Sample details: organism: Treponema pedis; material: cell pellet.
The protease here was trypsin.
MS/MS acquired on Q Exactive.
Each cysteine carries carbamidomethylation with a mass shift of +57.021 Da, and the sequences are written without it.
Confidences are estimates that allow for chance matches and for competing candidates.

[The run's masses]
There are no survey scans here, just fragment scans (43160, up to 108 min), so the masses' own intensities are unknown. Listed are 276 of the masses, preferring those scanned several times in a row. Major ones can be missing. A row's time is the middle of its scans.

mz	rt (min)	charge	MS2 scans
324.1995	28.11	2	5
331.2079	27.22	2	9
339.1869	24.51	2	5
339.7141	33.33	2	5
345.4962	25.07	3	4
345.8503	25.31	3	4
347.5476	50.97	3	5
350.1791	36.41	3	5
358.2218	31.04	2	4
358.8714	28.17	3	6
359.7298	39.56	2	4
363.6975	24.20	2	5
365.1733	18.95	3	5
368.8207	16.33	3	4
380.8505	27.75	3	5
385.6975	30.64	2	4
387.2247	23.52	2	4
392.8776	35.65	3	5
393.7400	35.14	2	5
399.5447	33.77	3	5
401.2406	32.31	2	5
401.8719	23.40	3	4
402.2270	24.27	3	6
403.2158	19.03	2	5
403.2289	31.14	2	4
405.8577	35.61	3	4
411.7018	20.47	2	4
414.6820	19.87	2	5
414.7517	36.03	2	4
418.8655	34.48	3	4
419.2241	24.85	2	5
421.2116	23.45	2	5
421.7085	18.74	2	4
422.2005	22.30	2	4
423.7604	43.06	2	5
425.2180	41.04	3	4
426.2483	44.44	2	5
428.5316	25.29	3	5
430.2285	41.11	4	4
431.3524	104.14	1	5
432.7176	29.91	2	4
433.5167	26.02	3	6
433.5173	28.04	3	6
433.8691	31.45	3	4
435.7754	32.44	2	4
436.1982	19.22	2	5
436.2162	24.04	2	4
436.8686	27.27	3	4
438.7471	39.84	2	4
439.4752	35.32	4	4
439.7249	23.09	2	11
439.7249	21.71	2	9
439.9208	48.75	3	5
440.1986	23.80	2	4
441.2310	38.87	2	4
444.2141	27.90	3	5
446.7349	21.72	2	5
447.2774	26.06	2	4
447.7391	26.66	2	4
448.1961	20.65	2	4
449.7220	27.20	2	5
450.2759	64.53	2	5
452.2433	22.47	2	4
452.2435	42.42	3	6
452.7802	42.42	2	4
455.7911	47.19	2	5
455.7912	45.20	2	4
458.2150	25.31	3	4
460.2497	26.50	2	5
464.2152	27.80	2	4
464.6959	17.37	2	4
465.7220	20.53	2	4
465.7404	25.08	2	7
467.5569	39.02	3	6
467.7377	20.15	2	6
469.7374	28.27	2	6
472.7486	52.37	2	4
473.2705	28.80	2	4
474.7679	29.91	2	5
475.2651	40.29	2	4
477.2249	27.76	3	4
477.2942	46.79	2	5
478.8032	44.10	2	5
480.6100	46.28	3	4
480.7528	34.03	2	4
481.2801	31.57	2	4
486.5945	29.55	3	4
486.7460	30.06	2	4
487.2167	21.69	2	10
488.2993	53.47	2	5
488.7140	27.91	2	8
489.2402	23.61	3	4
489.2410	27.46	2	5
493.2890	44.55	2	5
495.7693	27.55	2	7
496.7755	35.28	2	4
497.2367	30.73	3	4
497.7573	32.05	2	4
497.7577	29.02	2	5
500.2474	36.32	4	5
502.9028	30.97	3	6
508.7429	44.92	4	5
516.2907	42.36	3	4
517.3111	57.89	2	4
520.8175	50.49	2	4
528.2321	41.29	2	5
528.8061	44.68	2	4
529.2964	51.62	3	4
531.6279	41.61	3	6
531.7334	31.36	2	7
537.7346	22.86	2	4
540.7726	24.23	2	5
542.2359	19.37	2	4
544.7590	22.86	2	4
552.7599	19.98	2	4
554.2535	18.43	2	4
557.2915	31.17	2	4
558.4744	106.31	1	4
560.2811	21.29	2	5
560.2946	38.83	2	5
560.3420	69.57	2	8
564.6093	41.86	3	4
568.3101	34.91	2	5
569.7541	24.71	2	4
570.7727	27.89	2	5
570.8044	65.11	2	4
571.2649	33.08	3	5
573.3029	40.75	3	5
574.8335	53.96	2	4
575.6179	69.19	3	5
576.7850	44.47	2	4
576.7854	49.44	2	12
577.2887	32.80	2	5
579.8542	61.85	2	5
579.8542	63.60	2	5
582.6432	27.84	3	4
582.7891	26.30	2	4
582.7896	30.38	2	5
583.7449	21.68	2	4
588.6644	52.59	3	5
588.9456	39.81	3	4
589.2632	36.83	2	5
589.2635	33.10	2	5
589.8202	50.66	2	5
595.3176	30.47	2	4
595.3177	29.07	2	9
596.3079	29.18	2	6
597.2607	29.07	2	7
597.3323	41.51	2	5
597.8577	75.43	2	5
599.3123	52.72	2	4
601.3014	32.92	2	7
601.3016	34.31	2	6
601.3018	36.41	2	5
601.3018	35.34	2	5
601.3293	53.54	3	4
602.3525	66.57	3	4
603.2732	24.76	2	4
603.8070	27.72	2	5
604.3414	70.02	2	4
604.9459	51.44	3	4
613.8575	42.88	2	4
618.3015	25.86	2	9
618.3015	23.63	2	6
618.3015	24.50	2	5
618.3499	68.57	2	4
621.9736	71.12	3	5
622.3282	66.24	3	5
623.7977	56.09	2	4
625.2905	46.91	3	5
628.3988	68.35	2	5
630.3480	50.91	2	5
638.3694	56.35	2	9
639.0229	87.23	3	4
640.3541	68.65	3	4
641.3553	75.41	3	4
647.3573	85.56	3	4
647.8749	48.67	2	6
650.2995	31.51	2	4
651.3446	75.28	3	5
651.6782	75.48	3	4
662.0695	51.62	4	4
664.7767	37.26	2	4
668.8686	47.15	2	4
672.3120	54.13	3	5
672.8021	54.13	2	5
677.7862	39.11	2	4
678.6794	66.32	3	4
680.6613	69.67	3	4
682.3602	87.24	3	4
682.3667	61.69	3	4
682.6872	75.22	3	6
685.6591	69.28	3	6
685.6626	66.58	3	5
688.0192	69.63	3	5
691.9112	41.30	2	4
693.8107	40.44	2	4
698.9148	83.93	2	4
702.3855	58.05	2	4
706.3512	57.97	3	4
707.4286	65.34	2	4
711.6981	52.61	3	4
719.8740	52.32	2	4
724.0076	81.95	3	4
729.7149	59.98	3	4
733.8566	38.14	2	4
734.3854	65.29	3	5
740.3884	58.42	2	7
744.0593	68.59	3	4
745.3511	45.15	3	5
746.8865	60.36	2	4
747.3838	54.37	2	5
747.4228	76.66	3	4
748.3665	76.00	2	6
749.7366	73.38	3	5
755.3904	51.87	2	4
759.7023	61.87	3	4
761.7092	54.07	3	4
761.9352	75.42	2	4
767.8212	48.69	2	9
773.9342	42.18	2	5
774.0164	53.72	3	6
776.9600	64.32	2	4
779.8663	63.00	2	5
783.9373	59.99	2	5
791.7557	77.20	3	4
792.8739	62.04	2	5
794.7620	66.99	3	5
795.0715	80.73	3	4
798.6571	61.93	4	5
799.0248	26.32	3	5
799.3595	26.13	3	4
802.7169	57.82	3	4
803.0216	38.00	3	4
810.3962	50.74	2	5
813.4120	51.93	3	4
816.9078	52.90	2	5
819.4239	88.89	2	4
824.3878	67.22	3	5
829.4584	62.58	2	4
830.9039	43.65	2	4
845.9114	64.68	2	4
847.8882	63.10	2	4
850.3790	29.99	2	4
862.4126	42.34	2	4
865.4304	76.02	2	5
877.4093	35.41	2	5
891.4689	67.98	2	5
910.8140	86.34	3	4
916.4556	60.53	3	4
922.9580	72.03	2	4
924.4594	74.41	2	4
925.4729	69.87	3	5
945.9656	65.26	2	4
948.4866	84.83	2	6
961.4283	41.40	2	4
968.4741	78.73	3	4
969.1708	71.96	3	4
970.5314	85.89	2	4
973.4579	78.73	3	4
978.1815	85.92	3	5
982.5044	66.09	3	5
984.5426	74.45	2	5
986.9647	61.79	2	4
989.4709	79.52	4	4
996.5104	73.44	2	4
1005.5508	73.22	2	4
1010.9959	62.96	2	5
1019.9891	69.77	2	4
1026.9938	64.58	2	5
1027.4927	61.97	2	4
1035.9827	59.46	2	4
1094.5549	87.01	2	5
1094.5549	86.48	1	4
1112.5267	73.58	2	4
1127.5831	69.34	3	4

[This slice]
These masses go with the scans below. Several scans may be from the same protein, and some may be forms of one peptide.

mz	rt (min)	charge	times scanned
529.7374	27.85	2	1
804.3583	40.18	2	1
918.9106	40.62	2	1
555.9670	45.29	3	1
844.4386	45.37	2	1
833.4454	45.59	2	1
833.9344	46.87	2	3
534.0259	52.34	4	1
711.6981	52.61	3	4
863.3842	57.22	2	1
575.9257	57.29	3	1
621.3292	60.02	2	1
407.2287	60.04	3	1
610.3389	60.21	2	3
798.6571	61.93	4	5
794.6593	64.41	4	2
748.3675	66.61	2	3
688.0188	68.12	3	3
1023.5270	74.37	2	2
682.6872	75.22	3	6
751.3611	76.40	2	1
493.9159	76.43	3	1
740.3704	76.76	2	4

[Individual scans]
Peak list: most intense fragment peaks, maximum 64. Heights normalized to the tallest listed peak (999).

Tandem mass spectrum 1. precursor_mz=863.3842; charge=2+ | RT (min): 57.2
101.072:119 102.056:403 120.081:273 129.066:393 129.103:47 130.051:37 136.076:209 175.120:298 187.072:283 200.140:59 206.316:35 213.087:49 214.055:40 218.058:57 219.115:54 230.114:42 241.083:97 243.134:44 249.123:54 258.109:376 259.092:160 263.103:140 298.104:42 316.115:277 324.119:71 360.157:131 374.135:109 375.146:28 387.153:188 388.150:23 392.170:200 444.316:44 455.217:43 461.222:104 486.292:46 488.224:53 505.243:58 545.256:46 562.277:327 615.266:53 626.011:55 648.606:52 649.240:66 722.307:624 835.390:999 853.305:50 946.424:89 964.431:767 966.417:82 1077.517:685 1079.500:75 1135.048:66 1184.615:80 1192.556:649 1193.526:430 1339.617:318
Assigned peaks: 175.120: y1 +R; 392.170: y3 +GC; 562.277: y5 +GL; 722.307: y6 +C; 835.390: y7 +L; 964.431: y8 +E; 1077.517: y9 +I; 1192.556: y10 +D; 1339.617: y11 +F; 129.066: b2 +AG; 258.109: b3 +E; 387.153: b4 +E; 649.240: b6 +FD; 375.146: y3-NH3; 488.224: y4-NH3; 545.256: y5-NH3; 946.424: y8-H2O; 101.072: a2; 230.114: a3; 187.072: internal-GE; 218.058: internal-CG; 241.083: internal-EE-H2O; 243.134: internal-IE; 259.092: internal-EE; 263.103: internal-FD; 298.104: internal-GEE-H2O; 316.115: internal-GEE; 102.056: immonium E; 120.081: immonium F
Best candidate: AGEEFDIELCGLGCR (0.99)

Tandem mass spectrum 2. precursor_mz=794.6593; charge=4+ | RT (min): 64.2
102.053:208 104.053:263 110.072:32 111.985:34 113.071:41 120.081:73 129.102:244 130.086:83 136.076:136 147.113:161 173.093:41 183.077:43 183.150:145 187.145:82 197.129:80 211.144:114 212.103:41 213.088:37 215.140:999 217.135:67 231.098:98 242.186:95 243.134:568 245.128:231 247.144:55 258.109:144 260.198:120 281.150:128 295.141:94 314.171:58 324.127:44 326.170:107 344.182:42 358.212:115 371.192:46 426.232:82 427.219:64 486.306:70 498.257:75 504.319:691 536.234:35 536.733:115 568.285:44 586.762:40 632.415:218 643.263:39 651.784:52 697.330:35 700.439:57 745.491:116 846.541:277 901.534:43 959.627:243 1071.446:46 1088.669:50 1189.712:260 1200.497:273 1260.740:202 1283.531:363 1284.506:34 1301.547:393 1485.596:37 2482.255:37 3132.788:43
Assigned peaks: 147.113: y1 +K; 260.198: y2 +I; 504.319: y4 +PF; 632.415: y5 +K; 745.491: y6 +L; 846.541: y7 +T; 959.627: y8 +L; 1088.669: y9 +E; 1189.712: y10 +T; 1260.740: y11 +A; 243.134: b2 +LE; 314.171: b3 +A; 371.192: b4 +G; 129.102: y1-H2O; 130.086: y1-NH3; 242.186: y2-H2O; 486.306: y4-H2O; 215.140: a2; 173.093: internal-AT; 183.150: internal-PL-CO; 211.144: internal-PL; 213.088: internal-ET-H2O; 217.135: internal-PF-CO; 231.098: internal-ET; 245.128: internal-PF; 258.109: internal-EAG; 324.127: internal-GHE; 326.170: internal-ETL-H2O; 344.182: internal-ETL; 358.212: internal-PFI; 568.285: internal-PLYGH; 697.330: internal-PLYGHE; 104.053: immonium M; 110.072: immonium H; 120.081: immonium F; 136.076: immonium Y
Best candidate: LEAGMPLYGHEMNEETLATELTLKPFIK (0.90)

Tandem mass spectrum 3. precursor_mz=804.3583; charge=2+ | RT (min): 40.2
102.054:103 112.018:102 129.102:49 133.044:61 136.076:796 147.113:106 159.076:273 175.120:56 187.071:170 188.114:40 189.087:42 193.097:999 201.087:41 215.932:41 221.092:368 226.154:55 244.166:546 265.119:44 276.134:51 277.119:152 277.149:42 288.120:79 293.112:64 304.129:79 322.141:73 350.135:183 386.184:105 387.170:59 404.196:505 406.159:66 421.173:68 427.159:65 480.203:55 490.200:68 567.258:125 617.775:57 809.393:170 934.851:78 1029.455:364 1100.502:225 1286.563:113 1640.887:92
Assigned peaks: 147.113: y1 +K; 244.166: y2 +P; 404.196: y3 +C; 567.258: y4 +Y; 809.393: y6 +EI; 1029.455: y8 +GY; 1100.502: y9 +A; 1286.563: y11 +GE; 221.092: b2 +GY; 322.141: b3 +T; 129.102: y1-H2O; 226.154: y2-H2O; 386.184: y3-H2O; 387.170: y3-NH3; 304.129: b3-H2O; 490.200: b5-H2O; 193.097: a2; 159.076: internal-TG; 187.071: internal-GE; 201.087: internal-EA; 265.119: internal-YT; 288.120: internal-TGE; 293.112: internal-YE; 350.135: internal-GYE; 421.173: internal-EAGY; 102.054: immonium E; 133.044: immonium C(cam); 136.076: immonium Y
Best candidate: GYTGEAGYEIYCPK (0.99)

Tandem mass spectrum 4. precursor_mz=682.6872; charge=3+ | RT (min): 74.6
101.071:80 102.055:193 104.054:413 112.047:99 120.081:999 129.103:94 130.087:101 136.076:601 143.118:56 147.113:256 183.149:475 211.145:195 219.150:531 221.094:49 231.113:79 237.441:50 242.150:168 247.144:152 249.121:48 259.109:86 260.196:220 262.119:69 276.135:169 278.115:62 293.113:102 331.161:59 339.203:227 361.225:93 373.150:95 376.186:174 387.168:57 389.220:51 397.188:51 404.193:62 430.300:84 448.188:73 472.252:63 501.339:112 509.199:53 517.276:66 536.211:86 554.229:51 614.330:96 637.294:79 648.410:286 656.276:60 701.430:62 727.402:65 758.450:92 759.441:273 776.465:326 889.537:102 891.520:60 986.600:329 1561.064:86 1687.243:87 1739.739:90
Assigned peaks: 147.113: y1 +K; 260.196: y2 +I; 430.300: y4 +GI; 501.339: y5 +A; 648.410: y6 +F; 776.465: y7 +Q; 889.537: y8 +I; 986.600: y9 +P; 247.144: b2 +FV; 376.186: b3 +E; 637.294: b6 +FGG; 129.103: y1-H2O; 130.087: y1-NH3; 759.441: y7-NH3; 219.150: a2; 183.149: internal-PI-CO; 211.145: internal-PI; 221.094: internal-GY; 242.150: internal-IQ; 262.119: internal-FGG; 276.135: internal-QF; 278.115: internal-GGY; 293.113: internal-YE; 339.203: internal-PIQ; 389.220: internal-IQF; 404.193: internal-QFAG; 614.330: internal-PIQFAG; 101.071: immonium Q; 102.055: immonium E; 104.054: immonium M; 120.081: immonium F; 136.076: immonium Y
Best candidate: FVEFGGYEMPIQFAGIIK (0.99)

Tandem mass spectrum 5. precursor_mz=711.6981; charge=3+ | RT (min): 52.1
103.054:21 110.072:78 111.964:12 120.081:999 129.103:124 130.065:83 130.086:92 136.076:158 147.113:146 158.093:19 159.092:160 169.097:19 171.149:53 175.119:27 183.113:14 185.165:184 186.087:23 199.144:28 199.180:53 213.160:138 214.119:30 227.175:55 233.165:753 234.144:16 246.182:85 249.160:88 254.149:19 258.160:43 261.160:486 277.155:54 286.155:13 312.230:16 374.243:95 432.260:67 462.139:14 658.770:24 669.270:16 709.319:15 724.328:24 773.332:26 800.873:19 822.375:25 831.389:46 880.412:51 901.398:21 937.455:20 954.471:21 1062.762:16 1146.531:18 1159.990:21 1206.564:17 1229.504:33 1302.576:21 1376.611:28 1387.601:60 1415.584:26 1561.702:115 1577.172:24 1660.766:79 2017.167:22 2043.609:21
Assigned peaks: 147.113: y1 +K; 246.182: y2 +V; 432.260: y3 +W; 1376.611: y11; 724.328: y12(2+) +A; 1561.702: y13 +N; 1660.766: y14 +V; 880.412: y15(2+) +V; 261.160: b2 +FL; 374.243: b3 +L; 129.103: y1-H2O; 130.086: y1-NH3; 1302.576: y10-NH3; 822.375: y14-NH3(2+); 233.165: a2; 158.093: internal-NA-CO; 171.149: internal-VV-CO; 185.165: internal-LV-CO; 186.087: internal-NA; 199.144: internal-VV; 199.180: internal-LL-CO; 213.160: internal-LV; 214.119: internal-VN; 227.175: internal-LL; 258.160: internal-WV-CO; 286.155: internal-WV; 312.230: internal-LVV; 110.072: immonium H; 120.081: immonium F; 136.076: immonium Y; 159.092: immonium W
Best candidate: FLLVVNAGNHDKDYDWVK (0.99)

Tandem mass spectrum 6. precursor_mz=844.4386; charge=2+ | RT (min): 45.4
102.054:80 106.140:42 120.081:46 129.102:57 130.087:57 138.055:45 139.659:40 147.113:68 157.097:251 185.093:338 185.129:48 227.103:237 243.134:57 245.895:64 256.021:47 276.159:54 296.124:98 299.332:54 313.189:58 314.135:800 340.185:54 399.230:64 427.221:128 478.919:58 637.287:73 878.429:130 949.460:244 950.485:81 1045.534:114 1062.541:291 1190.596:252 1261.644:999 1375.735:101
Assigned peaks: 147.113: y1 +K; 637.287: y6; 878.429: y8 +IQ; 949.460: y9 +A; 1062.541: y10 +L; 1190.596: y11 +Q; 1261.644: y12 +A; 185.093: b2 +SP; 314.135: b3 +E; 427.221: b4 +I; 129.102: y1-H2O; 130.087: y1-NH3; 1045.534: y10-NH3; 296.124: b3-H2O; 157.097: a2; 185.129: internal-IA; 227.103: internal-PE; 243.134: internal-EI; 340.185: internal-PEI; 102.054: immonium E
Best candidate: SPEIAQLAIQGPNAEK with a sodium ion in place of a proton (+21.982 Da); the site is not settled (0.90)

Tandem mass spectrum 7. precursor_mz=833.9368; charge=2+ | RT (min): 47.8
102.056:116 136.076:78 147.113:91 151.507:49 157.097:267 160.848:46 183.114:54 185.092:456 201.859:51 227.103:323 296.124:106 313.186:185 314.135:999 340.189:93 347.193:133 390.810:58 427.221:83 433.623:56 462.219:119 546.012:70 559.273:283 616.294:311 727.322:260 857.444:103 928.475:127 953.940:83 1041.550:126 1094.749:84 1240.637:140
Compared with scan 6, the neutral mass is about 21.00 Da lighter. Shared peaks include that scan's b2, b3, b4 and y1. Shifted by that mass: scan 6's y6 to 616.294, y8 to 857.444, y9 to 928.475, y10 to 1041.550.
Assigned peaks: 147.113: y1 +K; 347.193: y3 +AE; 462.219: y4 +N(+0.98); 559.273: y5 +P; 616.294: y6 +G; 857.444: y8 +IQ; 928.475: y9 +A; 1041.550: y10 +L; 185.092: b2 +SP; 314.135: b3 +E; 427.221: b4 +I; 727.322: y7-NH3; 296.124: b3-H2O; 157.097: a2; 227.103: internal-PE; 313.186: internal-IAQ; 340.189: internal-PEI; 102.056: immonium E
Best candidate: SPEIAQLAIQGPN(+0.98)AEK (0.99)

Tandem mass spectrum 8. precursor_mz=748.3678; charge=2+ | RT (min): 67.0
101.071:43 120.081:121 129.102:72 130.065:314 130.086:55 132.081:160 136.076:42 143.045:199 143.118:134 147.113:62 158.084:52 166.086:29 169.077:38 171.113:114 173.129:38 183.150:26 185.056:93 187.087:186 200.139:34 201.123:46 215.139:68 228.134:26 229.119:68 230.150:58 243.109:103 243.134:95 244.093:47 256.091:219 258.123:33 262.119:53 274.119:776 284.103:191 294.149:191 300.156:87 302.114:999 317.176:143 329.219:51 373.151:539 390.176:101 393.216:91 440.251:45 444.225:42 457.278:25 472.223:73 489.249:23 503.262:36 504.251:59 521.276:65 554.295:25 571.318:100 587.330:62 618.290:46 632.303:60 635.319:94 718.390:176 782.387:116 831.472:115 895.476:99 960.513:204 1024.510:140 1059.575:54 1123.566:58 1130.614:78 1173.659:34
Assigned peaks: 147.113: y1 +K; 294.149: y2 +M(+15.99); 393.216: y3 +V; 521.276: y4 +Q; 635.319: y5 +N; 782.387: y6 +F; 895.476: y7 +L; 1024.510: y8 +E; 302.114: b2 +DW; 373.151: b3 +A; 472.223: b4 +V; 129.102: y1-H2O; 130.086: y1-NH3; 230.150: y2-CH4SO; 329.219: y3-CH4SO; 457.278: y4-CH4SO; 503.262: y4-H2O; 504.251: y4-NH3; 571.318: y5-CH4SO; 618.290: y5-NH3; 718.390: y6-CH4SO; 831.472: y7-CH4SO; 960.513: y8-CH4SO; 1130.614: y10-CH4SO; 284.103: b2-H2O; 274.119: a2; 444.225: a4; 143.118: internal-AV-CO; 171.113: internal-AV; 200.139: internal-QV-CO; 201.123: internal-VE-CO; 215.139: internal-EL-CO; 228.134: internal-QV; 229.119: internal-VE; 243.109: internal-NQ; 243.134: internal-EL; 258.123: internal-WA; 262.119: internal-FN; 300.156: internal-AVE; 390.176: internal-FNQ; 489.249: internal-FNQV; 101.071: immonium Q; 120.081: immonium F
Best candidate: DWAVELFNQVM(+15.99)K (0.99)

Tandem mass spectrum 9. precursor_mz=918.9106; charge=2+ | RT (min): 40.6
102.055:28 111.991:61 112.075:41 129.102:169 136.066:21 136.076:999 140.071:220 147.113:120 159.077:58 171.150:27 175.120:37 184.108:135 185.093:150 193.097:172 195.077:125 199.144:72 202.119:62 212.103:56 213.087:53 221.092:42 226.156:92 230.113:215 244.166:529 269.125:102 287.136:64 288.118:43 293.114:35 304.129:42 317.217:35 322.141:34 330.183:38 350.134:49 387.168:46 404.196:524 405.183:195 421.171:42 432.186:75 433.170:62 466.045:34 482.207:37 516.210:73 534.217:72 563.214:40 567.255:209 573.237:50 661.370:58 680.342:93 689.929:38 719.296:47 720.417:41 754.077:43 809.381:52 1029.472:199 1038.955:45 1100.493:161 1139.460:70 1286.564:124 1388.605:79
Against scan 3, this peptide measures about 229.10 Da heavier. The peaks in common include that scan's y1, y2, y3, y4, y6, y8, y9 and y11.
Assigned peaks: 147.113: y1 +K; 244.166: y2 +P; 404.196: y3 +C; 567.255: y4 +Y; 680.342: y5 +I; 809.381: y6 +E; 1029.472: y8 +GY; 1100.493: y9 +A; 1286.564: y11 +GE; 230.113: b2 +QT; 287.136: b3 +G; 129.102: y1-H2O; 226.156: y2-H2O; 387.168: y3-NH3; 212.103: b2-H2O; 213.087: b2-NH3; 269.125: b3-H2O; 432.186: b4-H2O; 433.170: b4-NH3; 534.217: b5-NH3; 719.296: b7-H2O; 1139.460: b11-H2O; 202.119: a2; 159.077: internal-TG; 193.097: internal-GY-CO; 221.092: internal-GY; 288.118: internal-TGE; 293.114: internal-YE; 304.129: internal-TGY-H2O; 322.141: internal-TGY; 350.134: internal-GYE; 421.171: internal-EAGY; 102.055: immonium E; 136.076: immonium Y
Best candidate: QTGYTGEAGYEIYCPK (0.99)

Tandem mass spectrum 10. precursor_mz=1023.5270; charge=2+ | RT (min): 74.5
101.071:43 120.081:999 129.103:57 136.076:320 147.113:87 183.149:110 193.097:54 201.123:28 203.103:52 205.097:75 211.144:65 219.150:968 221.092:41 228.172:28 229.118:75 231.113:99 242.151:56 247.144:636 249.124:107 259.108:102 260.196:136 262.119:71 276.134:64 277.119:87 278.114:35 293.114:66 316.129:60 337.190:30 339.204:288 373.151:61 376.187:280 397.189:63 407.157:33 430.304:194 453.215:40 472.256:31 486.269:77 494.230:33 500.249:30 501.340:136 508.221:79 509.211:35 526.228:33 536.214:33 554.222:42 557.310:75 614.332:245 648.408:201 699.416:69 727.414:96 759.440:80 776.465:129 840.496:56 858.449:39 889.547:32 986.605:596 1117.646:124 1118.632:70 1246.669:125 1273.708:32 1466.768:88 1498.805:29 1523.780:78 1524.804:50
Same neutral mass as scan 4, at another charge and at about the same time. Recurring here: scan 4's y1, y2, y4, y5, y6, y7, y8 and y9.
Assigned peaks: 147.113: y1 +K; 260.196: y2 +I; 430.304: y4 +GI; 501.340: y5 +A; 648.408: y6 +F; 776.465: y7 +Q; 889.547: y8 +I; 986.605: y9 +P; 1117.646: y10 +M; 1466.768: y13 +GYE; 1523.780: y14 +G; 247.144: b2 +FV; 376.187: b3 +E; 129.103: y1-H2O; 759.440: y7-NH3; 219.150: a2; 183.149: internal-PI-CO; 193.097: internal-GY-CO; 201.123: internal-VE-CO; 205.097: internal-FG; 211.144: internal-PI; 221.092: internal-GY; 229.118: internal-VE; 242.151: internal-IQ; 249.124: internal-EF-CO; 259.108: internal-EF-H2O; 262.119: internal-FGG; 276.134: internal-QF; 277.119: internal-EF; 278.114: internal-GGY; 293.114: internal-YE; 339.204: internal-PIQ; 407.157: internal-GGYE; 486.269: internal-PIQF; 557.310: internal-PIQFA; 614.332: internal-PIQFAG; 101.071: immonium Q; 120.081: immonium F; 136.076: immonium Y
Best candidate: FVEFGGYEMPIQFAGIIK (0.99)

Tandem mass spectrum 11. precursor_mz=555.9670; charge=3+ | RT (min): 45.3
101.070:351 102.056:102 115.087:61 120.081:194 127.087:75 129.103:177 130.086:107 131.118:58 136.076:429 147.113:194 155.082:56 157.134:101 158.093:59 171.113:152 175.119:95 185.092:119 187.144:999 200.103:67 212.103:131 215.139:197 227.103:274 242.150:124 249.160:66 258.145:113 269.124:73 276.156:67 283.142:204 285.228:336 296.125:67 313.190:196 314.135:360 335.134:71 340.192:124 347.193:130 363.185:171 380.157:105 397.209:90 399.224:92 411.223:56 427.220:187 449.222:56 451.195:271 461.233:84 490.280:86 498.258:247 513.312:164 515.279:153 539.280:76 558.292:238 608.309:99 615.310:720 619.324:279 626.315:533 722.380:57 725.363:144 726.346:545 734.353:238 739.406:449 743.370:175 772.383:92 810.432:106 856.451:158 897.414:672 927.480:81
Compared with scan 7, this peptide measures about 0.98 Da lighter. Recurring here: that scan's b2, b3, b4, y1 and y3. Shifted by that mass: scan 7's y4 to 461.233, y5 to 558.292, y6 to 615.310, y8 to 856.451, y9 to 927.480.
Assigned peaks: 147.113: y1 +K; 276.156: y2 +E; 347.193: y3 +A; 461.233: y4 +N; 558.292: y5 +P; 615.310: y6 +G; 743.370: y7 +Q; 856.451: y8 +I; 927.480: y9 +A; 185.092: b2 +SP; 314.135: b3 +E; 427.220: b4 +I; 498.258: b5 +A; 626.315: b6 +Q; 739.406: b7 +L; 810.432: b8 +A; 129.103: y1-H2O; 130.086: y1-NH3; 258.145: y2-H2O; 725.363: y7-H2O; 726.346: y7-NH3; 363.185: y7-H2O(2+); 296.125: b3-H2O; 608.309: b6-H2O; 722.380: b7-NH3; 399.224: a4; 127.087: internal-GP-CO; 155.082: internal-GP; 200.103: internal-AQ; 212.103: internal-PN; 227.103: internal-PE; 242.150: internal-QL; 269.124: internal-GPN; 283.142: internal-QGP; 313.190: internal-IAQ; 411.223: internal-PEIA; 539.280: internal-PEIAQ; 101.070: immonium Q; 102.056: immonium E
Best candidate: SPEIAQLAIQGPNAEK (0.99)
Apparently also in the isolation window: TLYDEMIAR (2+, m/z 556.28): 175.119: y1; 215.139: b2; 490.280: y4; 619.324: y5; 734.353: y6; 897.414: y7

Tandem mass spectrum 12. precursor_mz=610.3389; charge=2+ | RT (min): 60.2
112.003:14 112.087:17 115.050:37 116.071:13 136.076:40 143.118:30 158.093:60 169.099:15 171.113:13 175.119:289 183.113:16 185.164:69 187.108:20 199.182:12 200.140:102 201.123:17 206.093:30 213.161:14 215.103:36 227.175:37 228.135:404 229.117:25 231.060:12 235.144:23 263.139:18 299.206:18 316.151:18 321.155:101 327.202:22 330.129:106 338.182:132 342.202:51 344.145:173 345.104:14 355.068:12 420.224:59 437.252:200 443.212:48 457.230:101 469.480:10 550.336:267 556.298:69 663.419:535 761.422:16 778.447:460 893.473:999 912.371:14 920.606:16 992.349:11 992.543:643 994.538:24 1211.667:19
Assigned peaks: 175.119: y1 +R; 338.182: y2 +Y; 437.252: y3 +V; 550.336: y4 +L; 663.419: y5 +L; 778.447: y6 +D; 893.473: y7 +D; 992.543: y8 +V; 115.050: b2 +GG; 228.135: b3 +I; 327.202: b4 +V; 158.093: y1-NH3; 321.155: y2-NH3; 420.224: y3-NH3; 761.422: y6-NH3; 200.140: a3; 299.206: a4; 143.118: internal-GI-CO; 171.113: internal-GI; 185.164: internal-IV-CO; 187.108: internal-VD-CO; 199.182: internal-LL-CO; 201.123: internal-DL-CO; 213.161: internal-IV; 215.103: internal-VD; 227.175: internal-LL; 229.117: internal-DL; 231.060: internal-DD; 235.144: internal-VY-CO; 263.139: internal-VY; 330.129: internal-VDD; 342.202: internal-DLL; 344.145: internal-DDL; 443.212: internal-IVDD; 457.230: internal-DDLL; 112.087: immonium R-NH3; 136.076: immonium Y
Best candidate: GGIVDDLLVYR (0.99)

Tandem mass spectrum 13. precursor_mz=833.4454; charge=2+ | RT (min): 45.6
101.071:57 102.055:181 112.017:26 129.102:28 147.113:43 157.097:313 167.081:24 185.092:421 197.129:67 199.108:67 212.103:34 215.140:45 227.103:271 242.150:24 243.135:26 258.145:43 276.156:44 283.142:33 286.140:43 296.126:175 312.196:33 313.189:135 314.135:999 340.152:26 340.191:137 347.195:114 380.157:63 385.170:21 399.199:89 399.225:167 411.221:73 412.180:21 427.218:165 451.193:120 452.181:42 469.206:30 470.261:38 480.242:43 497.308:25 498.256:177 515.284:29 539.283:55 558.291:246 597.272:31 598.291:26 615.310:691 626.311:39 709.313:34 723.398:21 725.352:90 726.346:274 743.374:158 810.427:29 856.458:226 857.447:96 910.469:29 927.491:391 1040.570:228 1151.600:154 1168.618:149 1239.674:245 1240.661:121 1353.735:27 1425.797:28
The same neutral mass as scan 11, in a different charge state and at about the same time. The peaks in common include scan 11's y1, y2, y3, y5, y6, y7, y8 and y9.
Assigned peaks: 147.113: y1 +K; 276.156: y2 +E; 347.195: y3 +A; 558.291: y5 +PN; 615.310: y6 +G; 743.374: y7 +Q; 856.458: y8 +I; 927.491: y9 +A; 1040.570: y10 +L; 1168.618: y11 +Q; 1239.674: y12 +A; 185.092: b2 +SP; 314.135: b3 +E; 427.218: b4 +I; 498.256: b5 +A; 626.311: b6 +Q; 810.427: b8 +LA; 129.102: y1-H2O; 258.145: y2-H2O; 598.291: y6-NH3; 725.352: y7-H2O; 726.346: y7-NH3; 910.469: y9-NH3; 1151.600: y11-NH3; 167.081: b2-H2O; 296.126: b3-H2O; 480.242: b5-H2O; 157.097: a2; 286.140: a3; 399.225: a4; 470.261: a5; 199.108: internal-PE-CO; 212.103: internal-PN; 215.140: internal-EI-CO; 227.103: internal-PE; 242.150: internal-QL; 243.135: internal-EI; 283.142: internal-QGP; 313.189: internal-IAQ; 539.283: internal-PEIAQ; 101.071: immonium Q; 102.055: immonium E
Best candidate: SPEIAQLAIQGPNAEK (0.99)

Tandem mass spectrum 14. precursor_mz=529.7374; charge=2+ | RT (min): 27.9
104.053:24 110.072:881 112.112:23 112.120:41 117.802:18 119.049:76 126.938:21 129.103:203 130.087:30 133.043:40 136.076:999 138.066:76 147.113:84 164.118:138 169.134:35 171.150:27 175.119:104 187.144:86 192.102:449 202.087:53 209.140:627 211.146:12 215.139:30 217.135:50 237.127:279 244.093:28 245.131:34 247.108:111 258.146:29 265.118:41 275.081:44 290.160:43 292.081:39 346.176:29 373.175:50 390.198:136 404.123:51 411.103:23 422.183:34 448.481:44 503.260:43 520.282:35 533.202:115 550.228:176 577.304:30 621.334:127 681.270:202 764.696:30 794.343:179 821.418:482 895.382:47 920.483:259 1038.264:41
Assigned peaks: 147.113: y1 +K; 390.198: y3 +NE; 550.228: y4 +C; 681.270: y5 +M; 265.118: b2 +YT; 129.103: y1-H2O; 130.087: y1-NH3; 258.146: y2-H2O; 373.175: y3-NH3; 533.202: y4-NH3; 247.108: b2-H2O; 346.176: internal-TLM; 404.123: internal-CNE; 104.053: immonium M; 133.043: immonium C(cam); 136.076: immonium Y
Best candidate: YTLMCNEK (0.99)

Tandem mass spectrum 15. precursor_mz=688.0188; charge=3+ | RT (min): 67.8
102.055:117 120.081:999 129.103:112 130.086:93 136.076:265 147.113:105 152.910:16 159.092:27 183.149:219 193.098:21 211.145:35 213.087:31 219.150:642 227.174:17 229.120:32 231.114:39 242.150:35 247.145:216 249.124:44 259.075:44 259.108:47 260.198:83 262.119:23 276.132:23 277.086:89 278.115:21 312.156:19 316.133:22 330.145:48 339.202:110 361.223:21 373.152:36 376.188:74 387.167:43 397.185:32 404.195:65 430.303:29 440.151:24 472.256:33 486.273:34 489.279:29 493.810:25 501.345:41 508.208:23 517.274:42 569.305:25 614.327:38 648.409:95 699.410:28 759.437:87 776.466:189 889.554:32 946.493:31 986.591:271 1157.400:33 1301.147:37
Compared with scan 4, this peptide measures about 15.99 Da heavier. Recurring here: scan 4's b3, y1, y2, y4, y5, y6, y7 and y8.
Assigned peaks: 147.113: y1 +K; 260.198: y2 +I; 430.303: y4 +GI; 501.345: y5 +A; 648.409: y6 +F; 776.466: y7 +Q; 889.554: y8 +I; 493.810: y9(2+) +P; 247.145: b2 +FV; 376.188: b3 +E; 129.103: y1-H2O; 130.086: y1-NH3; 759.437: y7-NH3; 219.150: a2; 183.149: internal-PI-CO; 211.145: internal-PI; 227.174: internal-II; 229.120: internal-VE; 242.150: internal-IQ; 259.075: internal-EM(+15.99)-H2O; 262.119: internal-FGG; 276.132: internal-QF; 277.086: internal-EM(+15.99); 278.115: internal-GGY; 339.202: internal-PIQ; 404.195: internal-QFAG; 440.151: internal-YEM(+15.99); 486.273: internal-PIQF; 614.327: internal-PIQFAG; 102.055: immonium E; 120.081: immonium F; 136.076: immonium Y
Best candidate: FVEFGGYEM(+15.99)PIQFAGIIK (0.99)

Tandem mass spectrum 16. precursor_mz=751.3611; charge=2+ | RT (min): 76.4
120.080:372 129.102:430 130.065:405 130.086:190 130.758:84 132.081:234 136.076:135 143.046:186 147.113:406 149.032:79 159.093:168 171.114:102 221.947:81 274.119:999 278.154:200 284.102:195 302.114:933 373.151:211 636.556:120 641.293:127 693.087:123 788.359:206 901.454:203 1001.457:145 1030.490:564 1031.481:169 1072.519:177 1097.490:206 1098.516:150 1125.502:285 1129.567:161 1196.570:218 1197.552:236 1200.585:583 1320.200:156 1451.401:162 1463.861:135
Assigned peaks: no ion series assigned
Best candidate: no confident match

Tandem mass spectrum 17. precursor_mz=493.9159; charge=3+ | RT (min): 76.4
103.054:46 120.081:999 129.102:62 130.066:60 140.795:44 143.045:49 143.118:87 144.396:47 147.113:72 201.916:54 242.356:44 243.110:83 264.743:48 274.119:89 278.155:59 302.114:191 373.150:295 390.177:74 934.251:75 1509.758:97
Against scan 8, the neutral mass is about 16.00 Da lighter. Recurring here: scan 8's b2, b3 and y1. Moved by the same mass: that scan's y2 to 278.155.
Assigned peaks: 147.113: y1 +K; 278.155: y2 +M; 302.114: b2 +DW; 373.150: b3 +A; 129.102: y1-H2O; 274.119: a2; 243.110: internal-NQ; 390.177: internal-FNQ; 120.081: immonium F
Best candidate: DWAVELFNQVMK (0.90)

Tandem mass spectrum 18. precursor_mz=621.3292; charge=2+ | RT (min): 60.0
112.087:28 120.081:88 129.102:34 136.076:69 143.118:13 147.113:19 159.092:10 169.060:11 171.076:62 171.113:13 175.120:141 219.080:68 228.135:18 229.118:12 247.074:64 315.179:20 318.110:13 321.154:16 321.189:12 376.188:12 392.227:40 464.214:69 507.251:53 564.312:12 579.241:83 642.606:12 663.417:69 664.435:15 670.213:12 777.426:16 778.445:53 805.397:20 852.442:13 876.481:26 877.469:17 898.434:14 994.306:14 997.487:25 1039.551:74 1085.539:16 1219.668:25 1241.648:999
Compared with scan 12, the neutral mass is about 21.98 Da heavier. Shared peaks include that scan's b3, y1, y5 and y6.
Assigned peaks: 175.120: y1 +R; 663.417: y5; 778.445: y6 +D; 564.312: y9(2+) +IVD(+21.98); 228.135: b3 +GGI; 464.214: b5 +VD(+21.98); 579.241: b6 +D; 805.397: b8 +LL; 321.154: y2-NH3; 898.434: y7-NH3; 997.487: y8-NH3; 1241.648: prec; 112.087: immonium R-NH3; 136.076: immonium Y
Best candidate: GGIVDDLLVYR and a sodium ion in place of a proton (+21.982 Da), position not fixed by the fragments (0.90)

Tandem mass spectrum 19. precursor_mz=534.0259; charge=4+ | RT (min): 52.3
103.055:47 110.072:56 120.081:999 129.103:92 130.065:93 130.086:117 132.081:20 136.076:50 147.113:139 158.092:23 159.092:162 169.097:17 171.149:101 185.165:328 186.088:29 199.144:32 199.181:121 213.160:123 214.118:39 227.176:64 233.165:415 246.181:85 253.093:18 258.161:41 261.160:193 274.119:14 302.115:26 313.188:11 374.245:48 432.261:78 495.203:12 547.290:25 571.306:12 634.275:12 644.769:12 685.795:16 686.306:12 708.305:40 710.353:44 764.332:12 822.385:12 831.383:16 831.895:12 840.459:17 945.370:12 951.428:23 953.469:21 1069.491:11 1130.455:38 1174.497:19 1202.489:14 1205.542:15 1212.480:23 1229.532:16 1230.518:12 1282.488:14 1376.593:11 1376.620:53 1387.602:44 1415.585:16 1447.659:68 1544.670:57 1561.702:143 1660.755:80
Same neutral mass as scan 5, at another charge and at about the same time. Shared peaks include that scan's b2, b3, y1, y2, y3, y11, y13 and y14.
Assigned peaks: 147.113: y1 +K; 246.181: y2 +V; 432.261: y3 +W; 547.290: y4 +D; 710.353: y5 +Y; 953.469: y7 +KD; 1376.620: y11; 1447.659: y12 +A; 1561.702: y13 +N; 1660.755: y14 +V; 261.160: b2 +FL; 374.245: b3 +L; 129.103: y1-H2O; 130.086: y1-NH3; 1544.670: y13-NH3; 822.385: y14-NH3(2+); 233.165: a2; 158.092: internal-NA-CO; 171.149: internal-VV-CO; 185.165: internal-LV-CO; 186.088: internal-NA; 199.144: internal-VV; 199.181: internal-LL-CO; 213.160: internal-LV; 214.118: internal-VN; 227.176: internal-LL; 253.093: internal-HD; 274.119: internal-DW-CO; 302.115: internal-DW; 313.188: internal-VVN; 110.072: immonium H; 120.081: immonium F; 136.076: immonium Y; 159.092: immonium W
Best candidate: FLLVVNAGNHDKDYDWVK (0.99)

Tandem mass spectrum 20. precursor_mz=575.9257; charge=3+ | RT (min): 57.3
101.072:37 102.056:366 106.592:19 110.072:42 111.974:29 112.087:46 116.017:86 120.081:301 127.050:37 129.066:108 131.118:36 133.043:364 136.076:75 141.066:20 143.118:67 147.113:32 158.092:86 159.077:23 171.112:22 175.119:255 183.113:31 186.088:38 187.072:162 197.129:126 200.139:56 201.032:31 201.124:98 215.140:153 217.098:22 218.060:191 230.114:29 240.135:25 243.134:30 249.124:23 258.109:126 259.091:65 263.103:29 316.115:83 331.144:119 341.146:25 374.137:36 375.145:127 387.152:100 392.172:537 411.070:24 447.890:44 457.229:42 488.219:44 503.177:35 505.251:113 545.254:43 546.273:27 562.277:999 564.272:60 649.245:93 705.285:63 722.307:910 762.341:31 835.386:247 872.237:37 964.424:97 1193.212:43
Same neutral mass as scan 1, at another charge and at about the same time. Shared peaks include that scan's b4, b6, y1, y3, y5, y6, y7 and y8.
Assigned peaks: 175.119: y1 +R; 392.172: y3 +GC; 505.251: y4 +L; 562.277: y5 +G; 722.307: y6 +C; 835.386: y7 +L; 964.424: y8 +E; 129.066: b2 +AG; 258.109: b3 +E; 387.152: b4 +E; 649.245: b6 +FD; 762.341: b7 +I; 158.092: y1-NH3; 375.145: y3-NH3; 545.254: y5-NH3; 705.285: y6-NH3; 101.072: a2; 230.114: a3; 143.118: internal-GL-CO; 159.077: internal-GE-CO; 171.112: internal-GL; 187.072: internal-GE; 215.140: internal-IE-CO; 218.060: internal-CG; 243.134: internal-IE; 259.091: internal-EE; 263.103: internal-FD; 316.115: internal-GEE; 331.144: internal-LCG; 102.056: immonium E; 112.087: immonium R-NH3; 120.081: immonium F; 133.043: immonium C(cam)
Best candidate: AGEEFDIELCGLGCR (0.99)

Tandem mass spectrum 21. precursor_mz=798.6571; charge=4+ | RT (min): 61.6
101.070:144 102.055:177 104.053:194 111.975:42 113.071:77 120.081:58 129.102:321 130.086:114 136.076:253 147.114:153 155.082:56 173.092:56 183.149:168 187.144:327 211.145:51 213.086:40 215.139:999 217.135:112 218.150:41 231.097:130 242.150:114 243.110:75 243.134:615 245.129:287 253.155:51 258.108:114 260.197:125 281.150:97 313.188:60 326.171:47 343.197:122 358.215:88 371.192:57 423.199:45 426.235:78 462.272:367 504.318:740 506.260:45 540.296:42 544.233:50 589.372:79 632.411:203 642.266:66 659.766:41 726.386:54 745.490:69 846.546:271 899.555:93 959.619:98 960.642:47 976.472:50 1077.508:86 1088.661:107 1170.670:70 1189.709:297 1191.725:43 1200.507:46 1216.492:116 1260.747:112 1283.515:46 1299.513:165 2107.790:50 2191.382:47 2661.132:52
Assigned peaks: 147.114: y1 +K; 260.197: y2 +I; 504.318: y4 +PF; 632.411: y5 +K; 745.490: y6 +L; 846.546: y7 +T; 959.619: y8 +L; 1088.661: y9 +E; 1189.709: y10 +T; 1260.747: y11 +A; 243.134: b2 +LE; 371.192: b4 +AG; 129.102: y1-H2O; 130.086: y1-NH3; 215.139: a2; 155.082: internal-AT-H2O; 173.092: internal-AT; 183.149: internal-PL-CO; 211.145: internal-PL; 213.086: internal-ET-H2O; 217.135: internal-PF-CO; 231.097: internal-ET; 245.129: internal-PF; 258.108: internal-EAG; 358.215: internal-PFI; 102.055: immonium E; 104.053: immonium M; 120.081: immonium F; 136.076: immonium Y
Best candidate: LEAGMPLYGHEM(+15.99)NEETLATELTLKPFIK (0.50); or LEAGM(+15.99)PLYGHEMNEETLATELTLKPFIK (0.40)
Apparently also in the isolation window: TIQYVNQLNLETSYTYPFAK (3+, m/z 798.41): 218.150: y2; 343.197: b3; 462.272: y4; 506.260: b4; 976.472: y8

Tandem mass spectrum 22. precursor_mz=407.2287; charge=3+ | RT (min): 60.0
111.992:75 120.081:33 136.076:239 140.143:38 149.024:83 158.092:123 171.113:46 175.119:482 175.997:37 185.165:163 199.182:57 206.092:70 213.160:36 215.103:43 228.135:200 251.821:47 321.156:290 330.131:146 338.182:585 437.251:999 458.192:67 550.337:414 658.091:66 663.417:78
The same neutral mass as scan 12, at another charge and at about the same time. Recurring here: that scan's b3, y1, y2, y3, y4 and y5.
Assigned peaks: 175.119: y1 +R; 338.182: y2 +Y; 437.251: y3 +V; 550.337: y4 +L; 663.417: y5 +L; 228.135: b3 +GGI; 158.092: y1-NH3; 321.156: y2-NH3; 171.113: internal-GI; 185.165: internal-IV-CO; 213.160: internal-IV; 215.103: internal-VD; 330.131: internal-VDD; 136.076: immonium Y
Best candidate: GGIVDDLLVYR (0.99)

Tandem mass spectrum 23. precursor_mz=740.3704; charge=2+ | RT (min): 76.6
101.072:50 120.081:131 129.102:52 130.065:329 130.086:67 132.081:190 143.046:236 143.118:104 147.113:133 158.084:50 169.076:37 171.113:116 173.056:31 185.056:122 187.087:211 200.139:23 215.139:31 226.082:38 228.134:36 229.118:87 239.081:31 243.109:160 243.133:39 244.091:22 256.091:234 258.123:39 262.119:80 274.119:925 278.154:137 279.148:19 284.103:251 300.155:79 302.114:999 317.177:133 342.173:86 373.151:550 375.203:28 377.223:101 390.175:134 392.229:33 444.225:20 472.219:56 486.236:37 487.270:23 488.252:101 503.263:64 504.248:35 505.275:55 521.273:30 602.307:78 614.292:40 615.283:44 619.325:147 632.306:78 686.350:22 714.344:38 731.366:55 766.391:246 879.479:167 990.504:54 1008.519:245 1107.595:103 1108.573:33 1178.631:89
The same neutral mass as scan 17, at another charge and at about the same time. The peaks in common include scan 17's b2, b3, y1 and y2.
Assigned peaks: 147.113: y1 +K; 278.154: y2 +M; 377.223: y3 +V; 505.275: y4 +Q; 619.325: y5 +N; 766.391: y6 +F; 879.479: y7 +L; 1008.519: y8 +E; 1107.595: y9 +V; 1178.631: y10 +A; 302.114: b2 +DW; 373.151: b3 +A; 472.219: b4 +V; 714.344: b6 +EL; 129.102: y1-H2O; 130.086: y1-NH3; 487.270: y4-H2O; 488.252: y4-NH3; 990.504: y8-H2O; 284.103: b2-H2O; 274.119: a2; 444.225: a4; 686.350: a6; 731.366: prec-H2O(2+); 143.118: internal-AV-CO; 171.113: internal-AV; 200.139: internal-QV-CO; 215.139: internal-EL-CO; 228.134: internal-QV; 229.118: internal-VE; 243.109: internal-NQ; 243.133: internal-EL; 258.123: internal-WA; 262.119: internal-FN; 300.155: internal-AVE; 375.203: internal-LFN; 390.175: internal-FNQ; 486.236: internal-WAVE; 503.263: internal-LFNQ; 504.248: internal-ELFN; 101.072: immonium Q; 120.081: immonium F
Best candidate: DWAVELFNQVMK (0.99)

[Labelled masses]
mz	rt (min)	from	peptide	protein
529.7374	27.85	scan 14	YTLMCNEK	gcvT
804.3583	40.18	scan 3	GYTGEAGYEIYCPK	gcvT
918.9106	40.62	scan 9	QTGYTGEAGYEIYCPK	gcvT
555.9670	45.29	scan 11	SPEIAQLAIQGPNAEK	gcvT
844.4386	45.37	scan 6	SPEIAQLAIQGPNAEK plus a sodium ion in place of a proton (+21.982 Da), site not determined	gcvT
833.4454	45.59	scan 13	SPEIAQLAIQGPNAEK	gcvT
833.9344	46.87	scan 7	SPEIAQLAIQGPN(+0.98)AEK	gcvT
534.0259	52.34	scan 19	FLLVVNAGNHDKDYDWVK	gcvT
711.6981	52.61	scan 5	FLLVVNAGNHDKDYDWVK	gcvT
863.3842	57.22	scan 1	AGEEFDIELCGLGCR	gcvT
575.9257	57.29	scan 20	AGEEFDIELCGLGCR	gcvT
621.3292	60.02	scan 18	GGIVDDLLVYR with a sodium ion in place of a proton (+21.982 Da) (unlocalised)	gcvT
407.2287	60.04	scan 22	GGIVDDLLVYR	gcvT
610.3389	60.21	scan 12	GGIVDDLLVYR	gcvT
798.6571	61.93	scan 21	LEAGMPLYGHEM(+15.99)NEETLATELTLKPFIK (site uncertain)	gcvT
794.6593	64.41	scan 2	LEAGMPLYGHEMNEETLATELTLKPFIK	gcvT
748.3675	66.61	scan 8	DWAVELFNQVM(+15.99)K	gcvT
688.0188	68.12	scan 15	FVEFGGYEM(+15.99)PIQFAGIIK	gcvT
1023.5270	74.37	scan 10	FVEFGGYEMPIQFAGIIK	gcvT
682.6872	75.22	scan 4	FVEFGGYEMPIQFAGIIK	gcvT
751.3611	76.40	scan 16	unassigned	-
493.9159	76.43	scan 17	DWAVELFNQVMK	gcvT
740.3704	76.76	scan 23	DWAVELFNQVMK	gcvT

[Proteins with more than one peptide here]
- Scans 1, 2, 3, 4, 5, 6, 7, 8, 9, 10, 11, 12, 13, 14, 15, 17, 18, 19, 20, 21, 22 and 23: 10 peptides of aminomethyltransferase (gcvT, S5ZVJ4, Treponema pedis). These scans cover residues 17-34, 83-101, 107-124, 137-152, 184-226 and 231-258 of its 357 residues.